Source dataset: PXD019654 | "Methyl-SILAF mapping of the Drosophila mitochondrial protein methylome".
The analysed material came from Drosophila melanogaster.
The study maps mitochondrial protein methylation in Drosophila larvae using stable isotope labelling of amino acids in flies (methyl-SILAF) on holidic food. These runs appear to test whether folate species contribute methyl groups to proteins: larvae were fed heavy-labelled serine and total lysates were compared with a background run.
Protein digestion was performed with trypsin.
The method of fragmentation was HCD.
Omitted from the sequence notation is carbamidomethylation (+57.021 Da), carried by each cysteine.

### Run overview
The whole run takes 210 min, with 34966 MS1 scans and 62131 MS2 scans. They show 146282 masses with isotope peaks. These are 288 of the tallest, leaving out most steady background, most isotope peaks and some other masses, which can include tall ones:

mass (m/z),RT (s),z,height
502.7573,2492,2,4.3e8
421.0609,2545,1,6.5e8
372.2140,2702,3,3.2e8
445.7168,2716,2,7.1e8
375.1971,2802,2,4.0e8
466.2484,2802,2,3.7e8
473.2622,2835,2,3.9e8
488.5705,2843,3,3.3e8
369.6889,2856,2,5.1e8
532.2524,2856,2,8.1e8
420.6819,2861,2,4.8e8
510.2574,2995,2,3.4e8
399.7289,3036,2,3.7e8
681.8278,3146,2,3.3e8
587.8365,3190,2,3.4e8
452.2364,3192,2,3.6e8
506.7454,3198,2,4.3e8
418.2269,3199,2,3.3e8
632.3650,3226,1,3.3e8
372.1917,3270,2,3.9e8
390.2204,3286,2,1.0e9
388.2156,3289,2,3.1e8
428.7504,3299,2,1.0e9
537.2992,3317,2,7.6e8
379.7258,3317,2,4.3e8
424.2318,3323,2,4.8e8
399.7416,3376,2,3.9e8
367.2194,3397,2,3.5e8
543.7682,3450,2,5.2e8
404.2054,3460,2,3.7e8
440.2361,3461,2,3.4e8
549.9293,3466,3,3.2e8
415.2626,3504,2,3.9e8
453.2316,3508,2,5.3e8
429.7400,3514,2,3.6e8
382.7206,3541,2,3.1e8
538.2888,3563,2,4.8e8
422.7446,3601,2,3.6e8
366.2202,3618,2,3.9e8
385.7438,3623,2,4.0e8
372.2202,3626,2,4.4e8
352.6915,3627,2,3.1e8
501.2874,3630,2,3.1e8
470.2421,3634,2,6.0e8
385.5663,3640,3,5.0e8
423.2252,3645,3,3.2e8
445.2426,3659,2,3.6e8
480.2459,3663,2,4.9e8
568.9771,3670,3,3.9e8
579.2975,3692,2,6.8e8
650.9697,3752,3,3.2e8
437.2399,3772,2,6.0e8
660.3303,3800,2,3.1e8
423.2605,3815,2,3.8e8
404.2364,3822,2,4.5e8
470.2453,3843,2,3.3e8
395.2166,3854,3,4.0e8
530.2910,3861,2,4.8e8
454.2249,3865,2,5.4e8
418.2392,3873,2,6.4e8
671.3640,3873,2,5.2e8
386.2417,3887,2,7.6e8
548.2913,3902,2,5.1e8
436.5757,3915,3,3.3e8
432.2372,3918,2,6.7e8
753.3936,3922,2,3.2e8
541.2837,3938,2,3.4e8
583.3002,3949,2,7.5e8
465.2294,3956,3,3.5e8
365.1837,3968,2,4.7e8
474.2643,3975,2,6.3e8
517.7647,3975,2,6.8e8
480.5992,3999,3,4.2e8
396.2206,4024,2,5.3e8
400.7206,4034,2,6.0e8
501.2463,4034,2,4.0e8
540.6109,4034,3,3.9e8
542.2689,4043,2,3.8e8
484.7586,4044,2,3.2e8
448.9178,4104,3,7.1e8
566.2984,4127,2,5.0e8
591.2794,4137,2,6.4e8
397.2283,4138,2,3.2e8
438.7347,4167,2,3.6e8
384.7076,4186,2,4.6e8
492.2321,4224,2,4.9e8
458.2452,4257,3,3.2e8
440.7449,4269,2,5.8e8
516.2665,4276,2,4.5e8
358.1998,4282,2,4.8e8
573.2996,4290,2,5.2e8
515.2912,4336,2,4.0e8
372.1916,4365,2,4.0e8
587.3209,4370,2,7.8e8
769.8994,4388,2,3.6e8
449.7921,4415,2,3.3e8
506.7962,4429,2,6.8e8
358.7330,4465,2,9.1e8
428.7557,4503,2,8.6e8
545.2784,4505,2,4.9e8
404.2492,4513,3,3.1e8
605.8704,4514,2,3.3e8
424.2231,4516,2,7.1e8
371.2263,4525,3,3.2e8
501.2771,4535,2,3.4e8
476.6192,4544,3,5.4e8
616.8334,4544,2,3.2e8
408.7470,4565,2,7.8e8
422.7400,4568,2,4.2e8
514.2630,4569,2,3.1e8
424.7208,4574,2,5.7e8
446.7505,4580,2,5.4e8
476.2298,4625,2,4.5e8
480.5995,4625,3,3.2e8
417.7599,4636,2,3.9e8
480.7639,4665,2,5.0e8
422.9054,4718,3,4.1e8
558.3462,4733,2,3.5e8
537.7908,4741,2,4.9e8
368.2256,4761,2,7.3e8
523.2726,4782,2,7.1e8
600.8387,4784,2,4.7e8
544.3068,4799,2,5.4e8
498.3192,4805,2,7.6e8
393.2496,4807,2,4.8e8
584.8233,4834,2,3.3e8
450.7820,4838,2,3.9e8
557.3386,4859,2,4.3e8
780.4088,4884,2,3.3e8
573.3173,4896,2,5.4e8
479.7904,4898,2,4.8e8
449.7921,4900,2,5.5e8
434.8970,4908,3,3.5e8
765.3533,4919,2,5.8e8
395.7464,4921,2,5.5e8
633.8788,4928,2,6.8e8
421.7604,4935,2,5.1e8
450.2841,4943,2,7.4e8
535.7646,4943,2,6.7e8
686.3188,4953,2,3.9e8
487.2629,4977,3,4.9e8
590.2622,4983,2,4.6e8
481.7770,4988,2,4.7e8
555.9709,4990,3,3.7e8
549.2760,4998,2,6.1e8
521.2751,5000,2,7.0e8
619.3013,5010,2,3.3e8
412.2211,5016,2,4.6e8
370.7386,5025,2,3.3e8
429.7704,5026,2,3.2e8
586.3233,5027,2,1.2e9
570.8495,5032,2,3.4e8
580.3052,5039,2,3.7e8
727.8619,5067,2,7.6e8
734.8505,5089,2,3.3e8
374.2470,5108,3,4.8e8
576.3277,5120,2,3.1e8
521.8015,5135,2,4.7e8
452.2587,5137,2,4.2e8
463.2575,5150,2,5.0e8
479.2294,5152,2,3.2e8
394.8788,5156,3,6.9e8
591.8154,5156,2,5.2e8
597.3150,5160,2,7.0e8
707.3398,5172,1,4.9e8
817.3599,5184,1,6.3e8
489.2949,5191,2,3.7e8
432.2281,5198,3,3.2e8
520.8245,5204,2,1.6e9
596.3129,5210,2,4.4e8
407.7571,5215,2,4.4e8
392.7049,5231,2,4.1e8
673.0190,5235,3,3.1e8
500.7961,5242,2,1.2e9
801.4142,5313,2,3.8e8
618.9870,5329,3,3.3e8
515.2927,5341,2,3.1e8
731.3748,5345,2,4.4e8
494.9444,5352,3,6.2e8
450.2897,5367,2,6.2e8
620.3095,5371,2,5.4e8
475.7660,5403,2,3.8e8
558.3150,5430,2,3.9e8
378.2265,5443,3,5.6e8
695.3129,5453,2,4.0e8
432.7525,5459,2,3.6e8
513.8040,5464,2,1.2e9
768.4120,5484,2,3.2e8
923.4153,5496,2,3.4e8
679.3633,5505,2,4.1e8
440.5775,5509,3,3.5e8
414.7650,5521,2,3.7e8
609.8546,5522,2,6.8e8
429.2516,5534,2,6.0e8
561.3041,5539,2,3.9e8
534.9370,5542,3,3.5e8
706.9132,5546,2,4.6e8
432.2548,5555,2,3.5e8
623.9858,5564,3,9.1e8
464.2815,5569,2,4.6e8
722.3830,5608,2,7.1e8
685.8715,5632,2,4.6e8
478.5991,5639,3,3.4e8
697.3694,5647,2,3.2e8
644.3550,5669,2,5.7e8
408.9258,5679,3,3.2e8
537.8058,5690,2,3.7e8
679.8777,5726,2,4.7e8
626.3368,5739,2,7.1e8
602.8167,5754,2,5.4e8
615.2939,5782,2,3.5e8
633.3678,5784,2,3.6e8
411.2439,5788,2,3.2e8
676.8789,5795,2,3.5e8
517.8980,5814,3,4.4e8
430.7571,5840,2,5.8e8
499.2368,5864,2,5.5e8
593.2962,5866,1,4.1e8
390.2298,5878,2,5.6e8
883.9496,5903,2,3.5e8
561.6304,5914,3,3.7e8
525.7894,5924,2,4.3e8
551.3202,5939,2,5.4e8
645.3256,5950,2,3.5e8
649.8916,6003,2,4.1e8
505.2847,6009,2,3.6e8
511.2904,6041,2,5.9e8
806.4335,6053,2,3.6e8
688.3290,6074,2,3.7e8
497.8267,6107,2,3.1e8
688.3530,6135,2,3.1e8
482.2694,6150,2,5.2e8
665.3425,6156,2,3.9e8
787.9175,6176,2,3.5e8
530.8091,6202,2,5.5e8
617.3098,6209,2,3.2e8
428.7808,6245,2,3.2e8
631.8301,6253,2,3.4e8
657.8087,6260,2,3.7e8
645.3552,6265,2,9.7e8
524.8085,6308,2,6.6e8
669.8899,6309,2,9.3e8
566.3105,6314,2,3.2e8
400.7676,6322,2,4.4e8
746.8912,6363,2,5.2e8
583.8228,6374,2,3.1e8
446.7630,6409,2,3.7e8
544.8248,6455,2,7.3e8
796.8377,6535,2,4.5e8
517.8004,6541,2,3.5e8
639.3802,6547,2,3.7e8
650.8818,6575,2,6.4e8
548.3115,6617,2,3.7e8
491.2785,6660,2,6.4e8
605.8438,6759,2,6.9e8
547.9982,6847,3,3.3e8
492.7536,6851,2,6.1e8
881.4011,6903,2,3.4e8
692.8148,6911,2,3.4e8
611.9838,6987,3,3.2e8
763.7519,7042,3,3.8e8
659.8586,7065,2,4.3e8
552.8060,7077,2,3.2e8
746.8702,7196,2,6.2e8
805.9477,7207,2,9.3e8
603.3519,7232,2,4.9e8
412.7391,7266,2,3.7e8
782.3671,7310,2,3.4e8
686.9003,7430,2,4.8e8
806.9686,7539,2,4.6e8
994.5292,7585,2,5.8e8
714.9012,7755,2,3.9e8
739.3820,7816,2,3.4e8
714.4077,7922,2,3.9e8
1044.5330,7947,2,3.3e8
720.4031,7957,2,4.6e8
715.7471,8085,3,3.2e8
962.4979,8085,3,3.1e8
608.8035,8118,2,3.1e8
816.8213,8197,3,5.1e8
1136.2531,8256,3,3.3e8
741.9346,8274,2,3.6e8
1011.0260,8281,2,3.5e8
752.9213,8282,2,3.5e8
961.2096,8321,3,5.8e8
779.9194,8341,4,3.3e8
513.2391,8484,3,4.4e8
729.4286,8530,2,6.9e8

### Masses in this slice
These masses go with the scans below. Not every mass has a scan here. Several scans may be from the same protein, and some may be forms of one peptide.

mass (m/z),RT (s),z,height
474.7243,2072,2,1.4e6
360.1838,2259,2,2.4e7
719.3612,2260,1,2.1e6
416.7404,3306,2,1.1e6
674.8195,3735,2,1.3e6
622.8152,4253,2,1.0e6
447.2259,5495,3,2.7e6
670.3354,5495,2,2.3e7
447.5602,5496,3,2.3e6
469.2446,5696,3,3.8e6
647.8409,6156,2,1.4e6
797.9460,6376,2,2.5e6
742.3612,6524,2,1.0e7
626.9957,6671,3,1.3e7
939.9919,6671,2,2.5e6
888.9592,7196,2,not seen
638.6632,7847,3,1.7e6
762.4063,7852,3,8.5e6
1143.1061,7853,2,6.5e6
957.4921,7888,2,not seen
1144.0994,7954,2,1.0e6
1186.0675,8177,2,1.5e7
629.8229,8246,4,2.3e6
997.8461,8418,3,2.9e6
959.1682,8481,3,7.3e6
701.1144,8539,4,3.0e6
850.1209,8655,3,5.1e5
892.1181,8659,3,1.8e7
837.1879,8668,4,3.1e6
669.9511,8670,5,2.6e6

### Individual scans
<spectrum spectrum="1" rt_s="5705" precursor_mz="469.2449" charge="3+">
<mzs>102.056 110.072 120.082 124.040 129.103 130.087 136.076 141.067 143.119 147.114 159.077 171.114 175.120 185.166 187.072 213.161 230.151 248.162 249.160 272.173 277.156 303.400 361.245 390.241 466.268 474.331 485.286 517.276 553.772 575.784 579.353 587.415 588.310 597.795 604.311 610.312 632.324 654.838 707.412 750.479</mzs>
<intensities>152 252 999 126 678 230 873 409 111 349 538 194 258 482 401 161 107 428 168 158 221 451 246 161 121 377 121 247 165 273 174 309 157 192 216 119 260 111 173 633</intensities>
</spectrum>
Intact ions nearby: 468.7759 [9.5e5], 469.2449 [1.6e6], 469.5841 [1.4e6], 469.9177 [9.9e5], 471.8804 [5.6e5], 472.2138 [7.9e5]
Shortlist:
* TPSEFHQLFATK, near certain
Peak assignments:
  102.056 imm E
  110.072 imm H
  120.082 imm F
  129.103 y1-H2O
  130.087 y1-NH3
  147.114 y1
  171.114 a2
  230.151 y2-H2O
  248.162 y2
  466.268 y4
  579.353 y5
  604.311 y10^2+
  707.412 y6
Apparently also in the isolation window: GEYLLLTK (2+, m/z 468.78): b2 187.072, y3 361.245, y4 474.331, y5 587.415, y6 750.479

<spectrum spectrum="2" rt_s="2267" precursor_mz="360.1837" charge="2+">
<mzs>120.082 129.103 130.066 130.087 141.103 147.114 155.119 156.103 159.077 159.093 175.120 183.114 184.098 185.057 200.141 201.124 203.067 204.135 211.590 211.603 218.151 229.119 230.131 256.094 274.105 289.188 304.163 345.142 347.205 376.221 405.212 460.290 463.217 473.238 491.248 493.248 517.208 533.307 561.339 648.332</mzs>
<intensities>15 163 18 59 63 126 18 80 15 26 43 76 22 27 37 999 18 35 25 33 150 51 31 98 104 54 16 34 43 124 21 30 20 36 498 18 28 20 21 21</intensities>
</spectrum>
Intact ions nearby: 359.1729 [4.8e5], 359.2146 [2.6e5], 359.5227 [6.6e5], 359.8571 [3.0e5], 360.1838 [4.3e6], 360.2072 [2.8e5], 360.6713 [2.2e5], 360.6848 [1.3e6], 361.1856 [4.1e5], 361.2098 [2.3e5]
Shortlist:
* DIDSAAK, near certain
Peak assignments:
  129.103 y1-H2O
  130.087 y1-NH3
  147.114 y1
  159.077 int SA
  185.057 int DS-H2O
  200.141 y2-H2O
  201.124 a2
  203.067 int DS
  218.151 y2
  229.119 b2
  256.094 int DSA-H2O
  274.105 int DSA
  289.188 y3
  345.142 int DSAA
  376.221 y4
  473.238 y5-H2O
  491.248 y5

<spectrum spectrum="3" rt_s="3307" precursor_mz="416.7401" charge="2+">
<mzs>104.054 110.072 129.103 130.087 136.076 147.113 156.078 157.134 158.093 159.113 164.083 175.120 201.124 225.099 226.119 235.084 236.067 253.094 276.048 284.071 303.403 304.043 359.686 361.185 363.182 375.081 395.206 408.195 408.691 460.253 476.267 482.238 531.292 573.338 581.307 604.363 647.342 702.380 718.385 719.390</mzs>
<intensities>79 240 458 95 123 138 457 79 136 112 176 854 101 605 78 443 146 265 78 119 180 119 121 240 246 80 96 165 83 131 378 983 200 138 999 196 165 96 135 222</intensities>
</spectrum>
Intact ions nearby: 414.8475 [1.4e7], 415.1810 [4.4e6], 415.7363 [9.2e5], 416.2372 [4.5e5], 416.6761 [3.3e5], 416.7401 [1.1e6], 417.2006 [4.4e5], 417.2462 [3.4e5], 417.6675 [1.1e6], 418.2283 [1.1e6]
Shortlist:
* LDKLGMR, near certain
Peak assignments:
  104.054 imm M
  158.093 y1-NH3
  175.120 y1
  201.124 a2
  363.182 y3
  476.267 y4
  604.363 y5
  719.390 y6

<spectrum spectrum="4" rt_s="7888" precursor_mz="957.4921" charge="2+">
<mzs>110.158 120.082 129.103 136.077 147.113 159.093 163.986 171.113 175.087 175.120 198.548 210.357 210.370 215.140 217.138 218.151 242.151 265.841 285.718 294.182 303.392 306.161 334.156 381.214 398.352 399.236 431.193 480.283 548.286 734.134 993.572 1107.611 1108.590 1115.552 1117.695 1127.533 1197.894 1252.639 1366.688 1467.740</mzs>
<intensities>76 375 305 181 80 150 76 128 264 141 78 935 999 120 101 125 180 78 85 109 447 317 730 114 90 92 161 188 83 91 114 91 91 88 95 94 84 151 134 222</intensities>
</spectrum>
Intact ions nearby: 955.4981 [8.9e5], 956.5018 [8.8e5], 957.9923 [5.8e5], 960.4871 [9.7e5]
Shortlist:
* FWITNGSDADTLIVYAK, near certain
Peak assignments:
  120.082 imm F
  129.103 y1-H2O
  136.077 imm Y
  147.113 y1
  159.093 imm W
  218.151 y2
  306.161 a2
  334.156 b2
  381.214 y3
  480.283 y4
  548.286 b4
  993.572 y9
  1108.590 y10
  1252.639 y12
  1366.688 y13
  1467.740 y14

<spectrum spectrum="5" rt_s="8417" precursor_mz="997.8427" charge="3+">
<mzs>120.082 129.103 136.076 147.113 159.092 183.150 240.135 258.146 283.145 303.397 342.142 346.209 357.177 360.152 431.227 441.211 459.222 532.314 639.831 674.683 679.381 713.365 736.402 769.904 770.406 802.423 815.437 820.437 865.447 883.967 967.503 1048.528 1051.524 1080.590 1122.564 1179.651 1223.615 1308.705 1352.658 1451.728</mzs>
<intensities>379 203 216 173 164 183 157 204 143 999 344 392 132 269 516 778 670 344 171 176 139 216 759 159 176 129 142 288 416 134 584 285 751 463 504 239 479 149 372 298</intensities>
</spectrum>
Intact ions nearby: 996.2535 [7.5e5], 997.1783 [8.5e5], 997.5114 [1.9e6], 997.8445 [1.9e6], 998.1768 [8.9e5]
Shortlist:
* TGGSGVPDKHGITAFIVETAWEGFSVAQK isolated at M+2, near certain
Peak assignments:
  120.082 imm F
  129.103 y1-H2O
  147.113 y1
  159.092 imm W
  258.146 y2-NH3
  342.142 b5-H2O
  346.209 y3
  360.152 b5
  431.227 a6
  441.211 b6-H2O
  459.222 b6
  532.314 y5
  639.831 b14^2+
  679.381 y6
  713.365 b15^2+
  736.402 y7
  769.904 b16^2+
  770.406 b16^2+ M+1
  865.447 y8
  883.967 b18^2+
  1051.524 y9
  1122.564 y10
  1223.615 y11
  1352.658 y12
  1451.728 y13

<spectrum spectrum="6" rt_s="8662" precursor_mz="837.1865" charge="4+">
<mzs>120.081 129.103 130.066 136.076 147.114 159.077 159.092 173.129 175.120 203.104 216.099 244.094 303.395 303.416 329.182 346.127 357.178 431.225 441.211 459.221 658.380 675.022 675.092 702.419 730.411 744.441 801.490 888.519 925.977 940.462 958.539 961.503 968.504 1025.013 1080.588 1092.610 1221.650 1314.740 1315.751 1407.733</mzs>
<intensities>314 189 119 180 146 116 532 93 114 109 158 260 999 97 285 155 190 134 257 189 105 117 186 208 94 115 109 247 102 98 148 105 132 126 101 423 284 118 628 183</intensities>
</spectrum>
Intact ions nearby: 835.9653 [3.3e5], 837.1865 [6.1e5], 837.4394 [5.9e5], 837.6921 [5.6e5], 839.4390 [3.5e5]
Shortlist:
* TGGSGVPDKHGITAFIVETAWEGFSVAQKLDK, very likely
Peak assignments:
  120.081 imm F
  129.103 y1-H2O
  147.114 y1
  159.077 b2
  159.092 imm W
  216.099 b3
  431.225 a6
  441.211 b6-H2O
  459.221 b6
  702.419 y6
  801.490 y7
  888.519 y8
  925.977 b19-NH3^2+
  1092.610 y10
  1221.650 y11
  1407.733 y12

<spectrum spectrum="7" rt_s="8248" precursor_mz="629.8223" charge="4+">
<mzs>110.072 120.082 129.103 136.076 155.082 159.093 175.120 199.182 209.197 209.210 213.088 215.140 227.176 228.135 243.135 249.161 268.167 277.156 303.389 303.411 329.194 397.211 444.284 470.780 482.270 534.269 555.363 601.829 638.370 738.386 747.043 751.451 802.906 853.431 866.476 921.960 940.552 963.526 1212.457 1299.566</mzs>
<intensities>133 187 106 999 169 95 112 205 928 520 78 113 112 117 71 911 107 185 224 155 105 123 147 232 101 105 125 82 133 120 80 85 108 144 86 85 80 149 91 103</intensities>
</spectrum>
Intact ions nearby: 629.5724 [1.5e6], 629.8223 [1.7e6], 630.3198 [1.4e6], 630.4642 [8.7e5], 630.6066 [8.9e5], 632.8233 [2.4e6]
Shortlist:
* YIPGLEHTECLFDWVGLRPGR isolated at M+1, very likely
Peak assignments:
  110.072 imm H
  120.082 imm F
  136.076 imm Y
  155.082 int PG
  159.093 imm W
  175.120 y1
  215.140 int LE-CO
  243.135 int LE
  249.161 a2
  268.167 int IPG
  277.156 b2
  329.194 y3
  397.211 int PGLE
  470.780 y8^2+
  534.269 int PGLEH
  601.829 y10^2+
  638.370 y6-NH3
  738.386 y12^2+
  747.043 y19^3+
  802.906 y13^2+
  853.431 y14^2+
  921.960 y15^2+
  940.552 y8

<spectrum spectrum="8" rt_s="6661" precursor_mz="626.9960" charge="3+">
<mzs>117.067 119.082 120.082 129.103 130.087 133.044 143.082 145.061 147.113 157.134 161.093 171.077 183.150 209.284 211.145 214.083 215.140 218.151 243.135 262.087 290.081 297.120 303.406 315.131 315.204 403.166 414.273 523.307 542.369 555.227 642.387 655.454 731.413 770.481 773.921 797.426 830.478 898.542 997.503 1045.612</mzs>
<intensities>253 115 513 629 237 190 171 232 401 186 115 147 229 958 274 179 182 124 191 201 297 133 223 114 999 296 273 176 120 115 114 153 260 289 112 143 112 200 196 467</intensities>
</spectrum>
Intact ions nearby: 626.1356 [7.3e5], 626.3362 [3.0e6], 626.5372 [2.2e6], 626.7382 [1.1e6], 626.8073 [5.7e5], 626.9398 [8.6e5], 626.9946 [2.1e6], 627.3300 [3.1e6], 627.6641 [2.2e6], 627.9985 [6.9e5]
Shortlist:
* GSSTCELVFQDLKVPAK, near certain
Peak assignments:
  117.067 a2
  120.082 imm F
  129.103 y1-H2O
  130.087 y1-NH3
  133.044 imm C(cam)
  145.061 b2
  147.113 y1
  214.083 b3-H2O
  215.140 int EL-CO
  218.151 y2
  243.135 int EL
  262.087 int TC
  290.081 int CE
  315.131 b4-H2O
  315.204 y3
  403.166 int CEL
  414.273 y4
  523.307 y9^2+
  542.369 y5
  655.454 y6
  770.481 y7
  773.921 y13^2+
  898.542 y8
  1045.612 y9

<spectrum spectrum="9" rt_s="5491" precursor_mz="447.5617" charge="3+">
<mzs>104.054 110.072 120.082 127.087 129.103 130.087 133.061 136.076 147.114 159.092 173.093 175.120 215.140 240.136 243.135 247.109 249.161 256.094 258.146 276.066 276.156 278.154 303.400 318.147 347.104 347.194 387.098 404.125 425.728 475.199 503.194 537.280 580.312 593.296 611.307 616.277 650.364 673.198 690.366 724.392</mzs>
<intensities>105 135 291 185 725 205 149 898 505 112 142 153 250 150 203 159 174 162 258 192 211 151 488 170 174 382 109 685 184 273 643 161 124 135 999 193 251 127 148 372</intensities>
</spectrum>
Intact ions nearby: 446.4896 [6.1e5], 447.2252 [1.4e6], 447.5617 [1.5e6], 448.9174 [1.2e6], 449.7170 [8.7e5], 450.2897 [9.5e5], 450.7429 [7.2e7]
Shortlist:
* DCAGVILYTAEK isolated at M+1, near certain
Peak assignments:
  129.103 y1-H2O
  130.087 y1-NH3
  136.076 imm Y
  147.114 y1
  173.093 int TA
  258.146 y2-H2O
  276.066 b2
  276.156 y2
  347.104 b3
  347.194 y3
  404.125 b4
  475.199 a5
  503.194 b5
  593.296 y5-H2O
  611.307 y5
  616.277 b6
  724.392 y6

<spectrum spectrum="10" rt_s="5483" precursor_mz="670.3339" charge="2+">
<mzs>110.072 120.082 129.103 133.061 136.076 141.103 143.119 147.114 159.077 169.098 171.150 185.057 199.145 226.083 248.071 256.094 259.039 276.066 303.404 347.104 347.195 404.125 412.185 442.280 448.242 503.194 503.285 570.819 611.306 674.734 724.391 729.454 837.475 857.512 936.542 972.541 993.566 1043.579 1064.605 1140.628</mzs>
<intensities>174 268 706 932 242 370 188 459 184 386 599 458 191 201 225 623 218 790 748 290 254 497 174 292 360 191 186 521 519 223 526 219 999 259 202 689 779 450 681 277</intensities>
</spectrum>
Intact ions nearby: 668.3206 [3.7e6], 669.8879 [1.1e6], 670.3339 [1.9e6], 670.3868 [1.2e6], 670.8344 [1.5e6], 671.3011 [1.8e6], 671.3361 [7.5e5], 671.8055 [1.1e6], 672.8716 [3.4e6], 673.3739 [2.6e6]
Shortlist:
* DCAGVILYTAEK, near certain
Peak assignments:
  129.103 y1-H2O
  136.076 imm Y
  147.114 y1
  248.071 a2
  276.066 b2
  347.104 b3
  347.195 y3
  404.125 b4
  448.242 y4
  503.194 b5
  611.306 y5
  724.391 y6
  837.475 y7
  936.542 y8
  993.566 y9
  1064.605 y10

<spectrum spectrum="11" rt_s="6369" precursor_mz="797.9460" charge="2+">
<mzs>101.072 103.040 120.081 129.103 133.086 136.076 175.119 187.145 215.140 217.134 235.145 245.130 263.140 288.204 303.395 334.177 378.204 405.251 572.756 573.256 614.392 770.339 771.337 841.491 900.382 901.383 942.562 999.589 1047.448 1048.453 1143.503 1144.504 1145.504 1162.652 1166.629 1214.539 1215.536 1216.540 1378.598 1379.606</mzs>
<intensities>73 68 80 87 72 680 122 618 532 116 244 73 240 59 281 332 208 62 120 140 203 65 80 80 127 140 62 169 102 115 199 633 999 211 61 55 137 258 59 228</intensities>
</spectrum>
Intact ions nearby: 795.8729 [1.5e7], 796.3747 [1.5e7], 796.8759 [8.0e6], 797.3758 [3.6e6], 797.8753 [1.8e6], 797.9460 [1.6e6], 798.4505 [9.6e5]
Shortlist:
* YVAVYGSQLPIGTVK, very likely
Peak assignments:
  101.072 imm Q
  129.103 y1-H2O
  136.076 imm Y
  235.145 a2
  245.130 b2-H2O
  263.140 b2
  334.177 b3
  614.392 y6
  942.562 y9
  999.589 y10
  1162.652 y11

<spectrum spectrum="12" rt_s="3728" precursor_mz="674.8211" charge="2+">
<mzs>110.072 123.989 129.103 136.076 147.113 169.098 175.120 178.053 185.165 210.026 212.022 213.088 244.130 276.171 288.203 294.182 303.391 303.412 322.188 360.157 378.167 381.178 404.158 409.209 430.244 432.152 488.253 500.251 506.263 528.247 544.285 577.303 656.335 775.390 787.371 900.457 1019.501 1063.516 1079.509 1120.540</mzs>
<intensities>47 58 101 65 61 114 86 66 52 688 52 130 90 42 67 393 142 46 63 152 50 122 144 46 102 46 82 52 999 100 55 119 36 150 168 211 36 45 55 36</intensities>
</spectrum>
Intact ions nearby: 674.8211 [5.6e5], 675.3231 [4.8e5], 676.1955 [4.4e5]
Shortlist:
* GGNGYINENPTGR, near certain
Peak assignments:
  136.076 imm Y
  175.120 y1
  430.244 y4
  432.152 b5-NH3
  544.285 y5
  787.371 y7
  900.457 y8
  1063.516 y9
  1120.540 y10

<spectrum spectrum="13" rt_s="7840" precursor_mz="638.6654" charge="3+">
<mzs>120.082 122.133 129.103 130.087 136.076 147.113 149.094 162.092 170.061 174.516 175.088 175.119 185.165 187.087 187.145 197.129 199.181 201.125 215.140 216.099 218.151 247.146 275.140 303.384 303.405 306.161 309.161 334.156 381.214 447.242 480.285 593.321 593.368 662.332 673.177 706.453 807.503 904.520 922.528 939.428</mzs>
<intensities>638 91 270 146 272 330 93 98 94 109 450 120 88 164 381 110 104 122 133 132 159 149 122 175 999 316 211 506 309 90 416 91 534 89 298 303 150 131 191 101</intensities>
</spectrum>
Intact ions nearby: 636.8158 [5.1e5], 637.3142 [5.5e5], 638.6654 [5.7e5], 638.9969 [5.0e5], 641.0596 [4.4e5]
The same neutral mass as scan 4, at another charge. The peaks in common include that scan's b2, y1, y2, y3 and y4.
Shortlist:
* FWITNGSDADTLIVYAK, near certain
Peak assignments:
  120.082 imm F
  129.103 y1-H2O
  130.087 y1-NH3
  136.076 imm Y
  147.113 y1
  187.145 int IT-CO
  197.129 int IT-H2O
  201.125 y2-NH3
  215.140 int IT
  216.099 int TN
  218.151 y2
  306.161 a2
  334.156 b2
  381.214 y3
  447.242 b3
  480.285 y4
  593.368 y5
  662.332 b5
  706.453 y6
  807.503 y7
  904.520 y8-H2O
  922.528 y8

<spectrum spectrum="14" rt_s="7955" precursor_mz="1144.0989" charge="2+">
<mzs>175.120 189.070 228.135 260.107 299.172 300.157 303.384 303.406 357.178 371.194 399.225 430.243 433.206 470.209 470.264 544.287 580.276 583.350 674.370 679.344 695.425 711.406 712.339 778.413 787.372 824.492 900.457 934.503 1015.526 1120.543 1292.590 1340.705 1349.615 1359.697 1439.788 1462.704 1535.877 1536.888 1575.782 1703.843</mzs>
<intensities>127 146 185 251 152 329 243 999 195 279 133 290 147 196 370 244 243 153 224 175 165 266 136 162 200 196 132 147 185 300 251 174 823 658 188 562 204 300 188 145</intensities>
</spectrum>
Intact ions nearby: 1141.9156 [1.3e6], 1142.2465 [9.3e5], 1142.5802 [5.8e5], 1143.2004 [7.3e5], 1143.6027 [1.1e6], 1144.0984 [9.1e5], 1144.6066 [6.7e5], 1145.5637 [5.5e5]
Shortlist:
* VALDAIQILGGN[Deamidated]GYINENPTGR isolated at M+1, very likely
Peak assignments:
  175.120 y1
  228.135 int IN
  300.157 int ALD
  357.178 int INE
  371.194 int ALDA
  399.225 b4
  430.243 y4
  470.264 b5
  544.287 y5
  583.350 b6
  711.406 b7
  787.372 y7
  824.492 b8
  900.457 y8
  1120.543 y10
  1292.590 y12
  1349.615 y13
  1462.704 y14
  1575.782 y15
  1703.843 y16

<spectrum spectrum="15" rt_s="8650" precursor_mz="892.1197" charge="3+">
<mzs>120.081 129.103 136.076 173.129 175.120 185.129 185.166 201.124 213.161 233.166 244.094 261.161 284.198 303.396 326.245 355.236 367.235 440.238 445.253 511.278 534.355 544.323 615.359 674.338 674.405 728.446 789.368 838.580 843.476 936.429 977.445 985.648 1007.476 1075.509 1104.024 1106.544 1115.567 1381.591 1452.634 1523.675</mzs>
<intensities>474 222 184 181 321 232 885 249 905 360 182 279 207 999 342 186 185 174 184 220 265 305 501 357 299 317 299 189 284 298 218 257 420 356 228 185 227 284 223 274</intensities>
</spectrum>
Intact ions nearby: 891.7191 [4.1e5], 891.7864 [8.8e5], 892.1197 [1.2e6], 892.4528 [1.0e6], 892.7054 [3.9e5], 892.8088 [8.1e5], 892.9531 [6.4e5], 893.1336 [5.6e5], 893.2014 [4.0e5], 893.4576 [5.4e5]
Shortlist:
* LVLAAGPVGLMQ[Deamidated]AACDVAFDYAHQR, toss-up
* LVLAAGPVGLMQAACDVAFDYAHQR isolated at M+1, long shot
The 1 Da shift has two readings: isotope or deamidation.
Peak assignments, taking the likeliest candidate:
  120.081 imm F
  136.076 imm Y
  175.120 y1
  185.129 int LA
  185.166 a2
  213.161 b2
  284.198 int VLA
  326.245 b3
  355.236 int VLAA
  367.235 int PVGL
  440.238 y3
  511.278 y4
  674.338 y5
  789.368 y6
  936.429 y7
  977.445 y17^2+
  1007.476 y8
  1075.509 y19^2+
  1104.024 y20^2+
  1106.544 y9
  1381.591 y11
  1452.634 y12
  1523.675 y13

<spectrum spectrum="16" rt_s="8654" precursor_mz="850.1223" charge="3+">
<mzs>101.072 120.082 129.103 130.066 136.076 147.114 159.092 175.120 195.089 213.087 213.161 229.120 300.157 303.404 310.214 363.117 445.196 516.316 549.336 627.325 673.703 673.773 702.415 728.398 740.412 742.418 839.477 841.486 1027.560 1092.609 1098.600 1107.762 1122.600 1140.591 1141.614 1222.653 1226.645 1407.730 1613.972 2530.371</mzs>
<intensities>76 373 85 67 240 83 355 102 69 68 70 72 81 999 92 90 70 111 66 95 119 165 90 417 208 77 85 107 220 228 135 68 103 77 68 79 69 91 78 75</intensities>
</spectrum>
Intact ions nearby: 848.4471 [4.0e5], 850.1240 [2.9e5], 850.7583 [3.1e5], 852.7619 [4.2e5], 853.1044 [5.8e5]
Shortlist:
* HGITAFIVETAWEGFSVAQKLDK isolated at M+1, very likely
Peak assignments:
  101.072 imm Q
  120.082 imm F
  129.103 y1-H2O
  147.114 y1
  159.092 imm W
  195.089 b2
  627.325 b6
  702.415 y6
  740.412 b7
  839.477 b8
  1092.609 y10
  1122.600 b11-H2O
  1140.591 b11
  1407.730 y12

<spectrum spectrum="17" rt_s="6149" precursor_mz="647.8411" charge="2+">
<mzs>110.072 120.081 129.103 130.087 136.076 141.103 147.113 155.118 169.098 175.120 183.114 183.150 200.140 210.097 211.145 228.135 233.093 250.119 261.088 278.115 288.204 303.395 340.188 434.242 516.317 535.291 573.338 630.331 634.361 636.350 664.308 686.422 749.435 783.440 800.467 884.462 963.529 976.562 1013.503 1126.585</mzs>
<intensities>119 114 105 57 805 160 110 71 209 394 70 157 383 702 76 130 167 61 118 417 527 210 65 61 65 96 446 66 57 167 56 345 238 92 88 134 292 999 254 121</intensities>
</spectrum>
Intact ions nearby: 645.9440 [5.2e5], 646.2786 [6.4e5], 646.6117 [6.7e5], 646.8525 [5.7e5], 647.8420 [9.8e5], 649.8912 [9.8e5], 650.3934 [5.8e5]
Shortlist:
* APIESYVTWTK, near certain
Peak assignments:
  129.103 y1-H2O
  130.087 y1-NH3
  136.076 imm Y
  141.103 a2
  147.113 y1
  169.098 b2
  340.188 int PIE
  434.242 y3
  535.291 y4
  634.361 y5
  884.462 y7
  1013.503 y8
  1126.585 y9

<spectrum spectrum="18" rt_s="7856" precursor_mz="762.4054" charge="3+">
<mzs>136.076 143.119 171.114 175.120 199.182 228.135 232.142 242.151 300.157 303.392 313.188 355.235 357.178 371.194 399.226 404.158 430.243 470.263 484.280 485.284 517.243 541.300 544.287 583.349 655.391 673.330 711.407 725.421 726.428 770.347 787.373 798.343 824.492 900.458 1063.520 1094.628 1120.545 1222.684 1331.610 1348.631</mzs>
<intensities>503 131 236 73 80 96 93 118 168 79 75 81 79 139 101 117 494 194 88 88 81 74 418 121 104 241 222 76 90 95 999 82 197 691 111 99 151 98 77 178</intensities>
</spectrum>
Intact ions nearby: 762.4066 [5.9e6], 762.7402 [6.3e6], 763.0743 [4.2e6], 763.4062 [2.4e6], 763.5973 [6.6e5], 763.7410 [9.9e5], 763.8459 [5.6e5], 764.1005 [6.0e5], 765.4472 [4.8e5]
Against scan 12, the neutral mass is about 936.57 Da heavier. Shared peaks include that scan's y1, y4, y5, y7, y8, y9 and y10.
Shortlist:
* VALDAIQILGGNGYINENPTGR, near certain
Peak assignments:
  136.076 imm Y
  143.119 a2
  171.114 b2
  175.120 y1
  228.135 int IN
  232.142 y2
  242.151 int IQ
  300.157 int ALD
  313.188 int AIQ
  355.235 int IQI
  357.178 int INE
  371.194 int ALDA
  399.226 b4
  430.243 y4
  470.263 b5
  544.287 y5
  583.349 b6
  673.330 y6
  711.407 b7
  770.347 y7-NH3
  787.373 y7
  824.492 b8
  900.458 y8
  1063.520 y9
  1120.545 y10
  1222.684 b13
  1331.610 y13-NH3
  1348.631 y13

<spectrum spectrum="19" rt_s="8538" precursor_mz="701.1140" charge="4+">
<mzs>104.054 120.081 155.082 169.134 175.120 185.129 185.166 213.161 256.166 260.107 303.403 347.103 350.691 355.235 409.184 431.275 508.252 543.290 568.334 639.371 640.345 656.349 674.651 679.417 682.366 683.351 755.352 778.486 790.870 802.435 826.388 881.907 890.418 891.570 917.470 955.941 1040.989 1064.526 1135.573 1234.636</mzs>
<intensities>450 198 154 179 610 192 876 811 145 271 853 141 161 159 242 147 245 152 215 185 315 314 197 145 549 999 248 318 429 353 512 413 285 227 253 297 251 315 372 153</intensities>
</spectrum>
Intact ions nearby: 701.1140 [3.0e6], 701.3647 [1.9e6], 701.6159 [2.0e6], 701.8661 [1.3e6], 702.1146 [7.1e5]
Shortlist:
* LVLAAGPVGLMQAACDVAFDYAHQRK, near certain
Peak assignments:
  104.054 imm M
  120.081 imm F
  155.082 int GP
  185.129 int LA
  185.166 a2
  213.161 b2
  256.166 int LAA
  260.107 int MQ
  347.103 int ACD
  355.235 int VLAA
  431.275 y3
  568.334 y4
  639.371 y5
  755.352 y12^2+
  778.486 b9
  790.870 y13^2+
  802.435 y6
  826.388 y14^2+
  881.907 y15-NH3^2+
  890.418 y15^2+
  891.570 b10
  917.470 y7
  955.941 y16^2+
  1040.989 y18^2+
  1064.526 y8
  1135.573 y9
  1234.636 y10

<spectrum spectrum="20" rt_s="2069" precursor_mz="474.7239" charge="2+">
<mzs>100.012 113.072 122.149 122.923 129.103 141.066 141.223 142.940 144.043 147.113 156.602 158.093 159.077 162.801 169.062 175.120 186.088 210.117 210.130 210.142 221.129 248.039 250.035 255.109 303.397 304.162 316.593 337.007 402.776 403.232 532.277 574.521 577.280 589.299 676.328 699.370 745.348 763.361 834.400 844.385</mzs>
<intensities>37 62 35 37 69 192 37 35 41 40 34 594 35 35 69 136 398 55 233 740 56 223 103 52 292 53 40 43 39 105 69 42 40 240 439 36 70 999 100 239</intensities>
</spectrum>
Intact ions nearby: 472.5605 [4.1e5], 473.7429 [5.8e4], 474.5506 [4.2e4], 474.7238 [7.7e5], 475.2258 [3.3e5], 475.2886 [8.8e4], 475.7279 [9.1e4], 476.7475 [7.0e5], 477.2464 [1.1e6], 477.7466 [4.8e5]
Shortlist:
* NASSGEVER, near certain
Peak assignments:
  141.066 int AS-H2O
  158.093 a2
  159.077 int AS
  169.062 b2-NH3
  175.120 y1
  186.088 b2
  255.109 b3-H2O
  304.162 y2
  403.232 y3
  532.277 y4
  589.299 y5
  676.328 y6
  745.348 y7-H2O
  763.361 y7
  834.400 y8

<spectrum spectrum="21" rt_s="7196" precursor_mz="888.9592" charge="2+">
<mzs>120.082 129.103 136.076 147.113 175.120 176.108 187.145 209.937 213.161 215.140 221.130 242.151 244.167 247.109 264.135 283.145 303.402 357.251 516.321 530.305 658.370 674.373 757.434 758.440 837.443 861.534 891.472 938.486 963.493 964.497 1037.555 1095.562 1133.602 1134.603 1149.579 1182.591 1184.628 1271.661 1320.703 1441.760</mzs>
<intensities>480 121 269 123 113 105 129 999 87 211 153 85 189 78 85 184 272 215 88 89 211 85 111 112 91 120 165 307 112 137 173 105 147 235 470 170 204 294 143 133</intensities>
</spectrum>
Shortlist:
* FTSGLSFVTYTSEPIK, near certain
Peak assignments:
  120.082 imm F
  129.103 y1-H2O
  136.076 imm Y
  147.113 y1
  221.130 a2
  357.251 y3
  674.373 y6
  837.443 y7
  938.486 y8
  1037.555 y9
  1184.628 y10
  1271.661 y11
  1441.760 y13

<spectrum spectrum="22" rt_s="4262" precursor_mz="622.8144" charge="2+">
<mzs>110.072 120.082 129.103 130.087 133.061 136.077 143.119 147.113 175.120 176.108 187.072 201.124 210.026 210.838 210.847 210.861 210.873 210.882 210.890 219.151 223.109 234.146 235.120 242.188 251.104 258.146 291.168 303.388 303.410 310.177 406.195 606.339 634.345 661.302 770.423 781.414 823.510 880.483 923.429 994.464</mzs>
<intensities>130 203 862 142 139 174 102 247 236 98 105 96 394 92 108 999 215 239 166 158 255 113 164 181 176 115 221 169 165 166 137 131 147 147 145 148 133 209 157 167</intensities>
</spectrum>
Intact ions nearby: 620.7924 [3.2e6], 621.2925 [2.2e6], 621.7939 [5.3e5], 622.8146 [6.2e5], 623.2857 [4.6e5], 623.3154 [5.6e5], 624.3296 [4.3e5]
Shortlist:
* KGDYYVLN[Deamidated]GSK, near certain
Peak assignments:
  129.103 y1-H2O
  130.087 y1-NH3
  136.077 imm Y
  147.113 y1
  234.146 y2
  291.168 y3
  406.195 y4
  781.414 y7
  994.464 b9-NH3

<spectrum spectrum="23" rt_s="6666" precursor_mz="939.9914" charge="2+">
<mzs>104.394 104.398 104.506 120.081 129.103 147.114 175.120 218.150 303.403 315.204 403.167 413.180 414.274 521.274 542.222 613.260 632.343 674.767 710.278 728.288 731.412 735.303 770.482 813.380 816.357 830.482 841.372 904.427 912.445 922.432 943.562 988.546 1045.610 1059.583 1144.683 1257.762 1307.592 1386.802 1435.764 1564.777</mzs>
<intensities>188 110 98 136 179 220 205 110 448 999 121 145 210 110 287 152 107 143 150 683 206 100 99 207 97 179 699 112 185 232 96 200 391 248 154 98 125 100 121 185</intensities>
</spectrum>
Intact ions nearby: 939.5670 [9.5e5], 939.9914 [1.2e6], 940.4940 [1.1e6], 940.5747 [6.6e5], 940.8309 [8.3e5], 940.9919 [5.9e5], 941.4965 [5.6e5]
Same neutral mass as scan 8, in a different charge state and at about the same time. The peaks in common include scan 8's y1, y2, y3, y4, y7 and y9.
Shortlist:
* GSSTCELVFQDLKVPAK, near certain
Peak assignments:
  120.081 imm F
  129.103 y1-H2O
  147.114 y1
  218.150 y2
  315.204 y3
  403.167 int CEL
  414.274 y4
  735.303 b7
  770.482 y7
  816.357 b8-H2O
  1045.610 y9
  1144.683 y10
  1257.762 y11
  1386.802 y12
  1564.777 b14

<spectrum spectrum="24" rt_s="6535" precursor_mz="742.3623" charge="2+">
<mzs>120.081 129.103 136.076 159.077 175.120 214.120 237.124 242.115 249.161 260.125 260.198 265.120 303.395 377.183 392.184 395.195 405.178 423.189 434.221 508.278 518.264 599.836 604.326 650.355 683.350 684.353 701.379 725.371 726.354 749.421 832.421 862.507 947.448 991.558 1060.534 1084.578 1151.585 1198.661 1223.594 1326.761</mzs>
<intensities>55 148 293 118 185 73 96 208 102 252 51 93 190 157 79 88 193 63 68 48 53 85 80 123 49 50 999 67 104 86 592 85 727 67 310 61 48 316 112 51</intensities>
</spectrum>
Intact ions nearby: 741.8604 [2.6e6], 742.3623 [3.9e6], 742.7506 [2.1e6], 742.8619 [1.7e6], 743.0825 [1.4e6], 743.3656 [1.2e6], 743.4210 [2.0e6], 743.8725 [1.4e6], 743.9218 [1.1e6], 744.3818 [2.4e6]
Compared with scan 23, the neutral mass is about 395.26 Da lighter. Shifted by that mass: that scan's y9 to 650.355 (y5 here), y10 to 749.421 (y6 here), y11 to 862.507 (y7 here), y12 to 991.558 (y8 here).
Shortlist:
* GSSTCELVFQDLK, very likely
Peak assignments:
  120.081 imm F
  129.103 y1-H2O
  260.198 y2
  650.355 y5
  749.421 y6
  862.507 y7
  991.558 y8
  1151.585 y9
Apparently also in the isolation window: TGTYIDMPGICVR (2+, m/z 741.86): b2 159.077, y1 175.120, b3 260.125, b4 423.189, y3 434.221, y5 604.326, y6 701.379, y7 832.421, y8 947.448, y9 1060.534, y10 1223.594

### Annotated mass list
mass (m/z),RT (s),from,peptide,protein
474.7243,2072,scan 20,NASSGEVER,IP20606p (B3DNG1)
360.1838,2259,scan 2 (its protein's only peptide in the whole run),DIDSAAK,ATPsynC (rests on one peptide)
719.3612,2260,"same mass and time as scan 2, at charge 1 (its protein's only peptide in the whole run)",DIDSAAK,ATPsynC (rests on one peptide)
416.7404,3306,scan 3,LDKLGMR,Ivd
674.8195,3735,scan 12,GGNGYINENPTGR,Ivd
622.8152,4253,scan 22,KGDYYVLN[Deamidated]GSK,Ivd
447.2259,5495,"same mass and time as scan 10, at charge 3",DCAGVILYTAEK,Ivd
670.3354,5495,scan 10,DCAGVILYTAEK,Ivd
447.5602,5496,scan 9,DCAGVILYTAEK isolated at M+1,Ivd
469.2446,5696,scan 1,TPSEFHQLFATK,IP20606p (B3DNG1)
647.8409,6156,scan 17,APIESYVTWTK,IP20606p (B3DNG1)
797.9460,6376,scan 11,YVAVYGSQLPIGTVK,IP20606p (B3DNG1)
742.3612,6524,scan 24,GSSTCELVFQDLK,Ivd
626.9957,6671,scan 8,GSSTCELVFQDLKVPAK,Ivd
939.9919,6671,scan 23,GSSTCELVFQDLKVPAK,Ivd
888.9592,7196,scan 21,FTSGLSFVTYTSEPIK,Daao2
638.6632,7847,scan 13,FWITNGSDADTLIVYAK,Ivd
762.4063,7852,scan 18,VALDAIQILGGNGYINENPTGR,Ivd
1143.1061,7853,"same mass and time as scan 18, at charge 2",VALDAIQILGGNGYINENPTGR,Ivd
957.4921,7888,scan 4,FWITNGSDADTLIVYAK,Ivd
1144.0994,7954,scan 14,VALDAIQILGGN[Deamidated]GYINENPTGR isolated at M+1,Ivd
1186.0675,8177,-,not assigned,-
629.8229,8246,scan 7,YIPGLEHTECLFDWVGLRPGR isolated at M+1,Daao2
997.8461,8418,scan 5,TGGSGVPDKHGITAFIVETAWEGFSVAQK isolated at M+2,Ivd
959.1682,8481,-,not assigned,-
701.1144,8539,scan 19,LVLAAGPVGLMQAACDVAFDYAHQRK,Ivd
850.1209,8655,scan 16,HGITAFIVETAWEGFSVAQKLDK isolated at M+1,Ivd
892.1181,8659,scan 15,LVLAAGPVGLMQ[Deamidated]AACDVAFDYAHQR (uncertain),Ivd
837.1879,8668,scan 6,TGGSGVPDKHGITAFIVETAWEGFSVAQKLDK,Ivd
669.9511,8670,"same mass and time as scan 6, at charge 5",TGGSGVPDKHGITAFIVETAWEGFSVAQKLDK,Ivd

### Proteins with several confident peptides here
- Scans 1, 11, 17 and 20: 4 peptides of IP20606p (CG33228-RA, B3DNG1). These scans cover residues 40-48, 66-76, 151-165 and 204-215 of its 218 residues.
- Scans 3, 4, 5, 6, 8, 9, 10, 12, 13, 14, 15, 16, 18, 19, 22, 23 and 24: 13 peptides of Isovaleryl-CoA dehydrogenase, mitochondrial (Ivd, Q9VSL9). These scans cover residues 180-260, 282-307, 353-364 and 368-389 of its 420 residues.
- Scans 7 and 21: 2 peptides of D-amino acid oxidase 2, isoform A (Daao2, Q9VM80). These scans cover residues 138-153 and 272-292 of its 341 residues.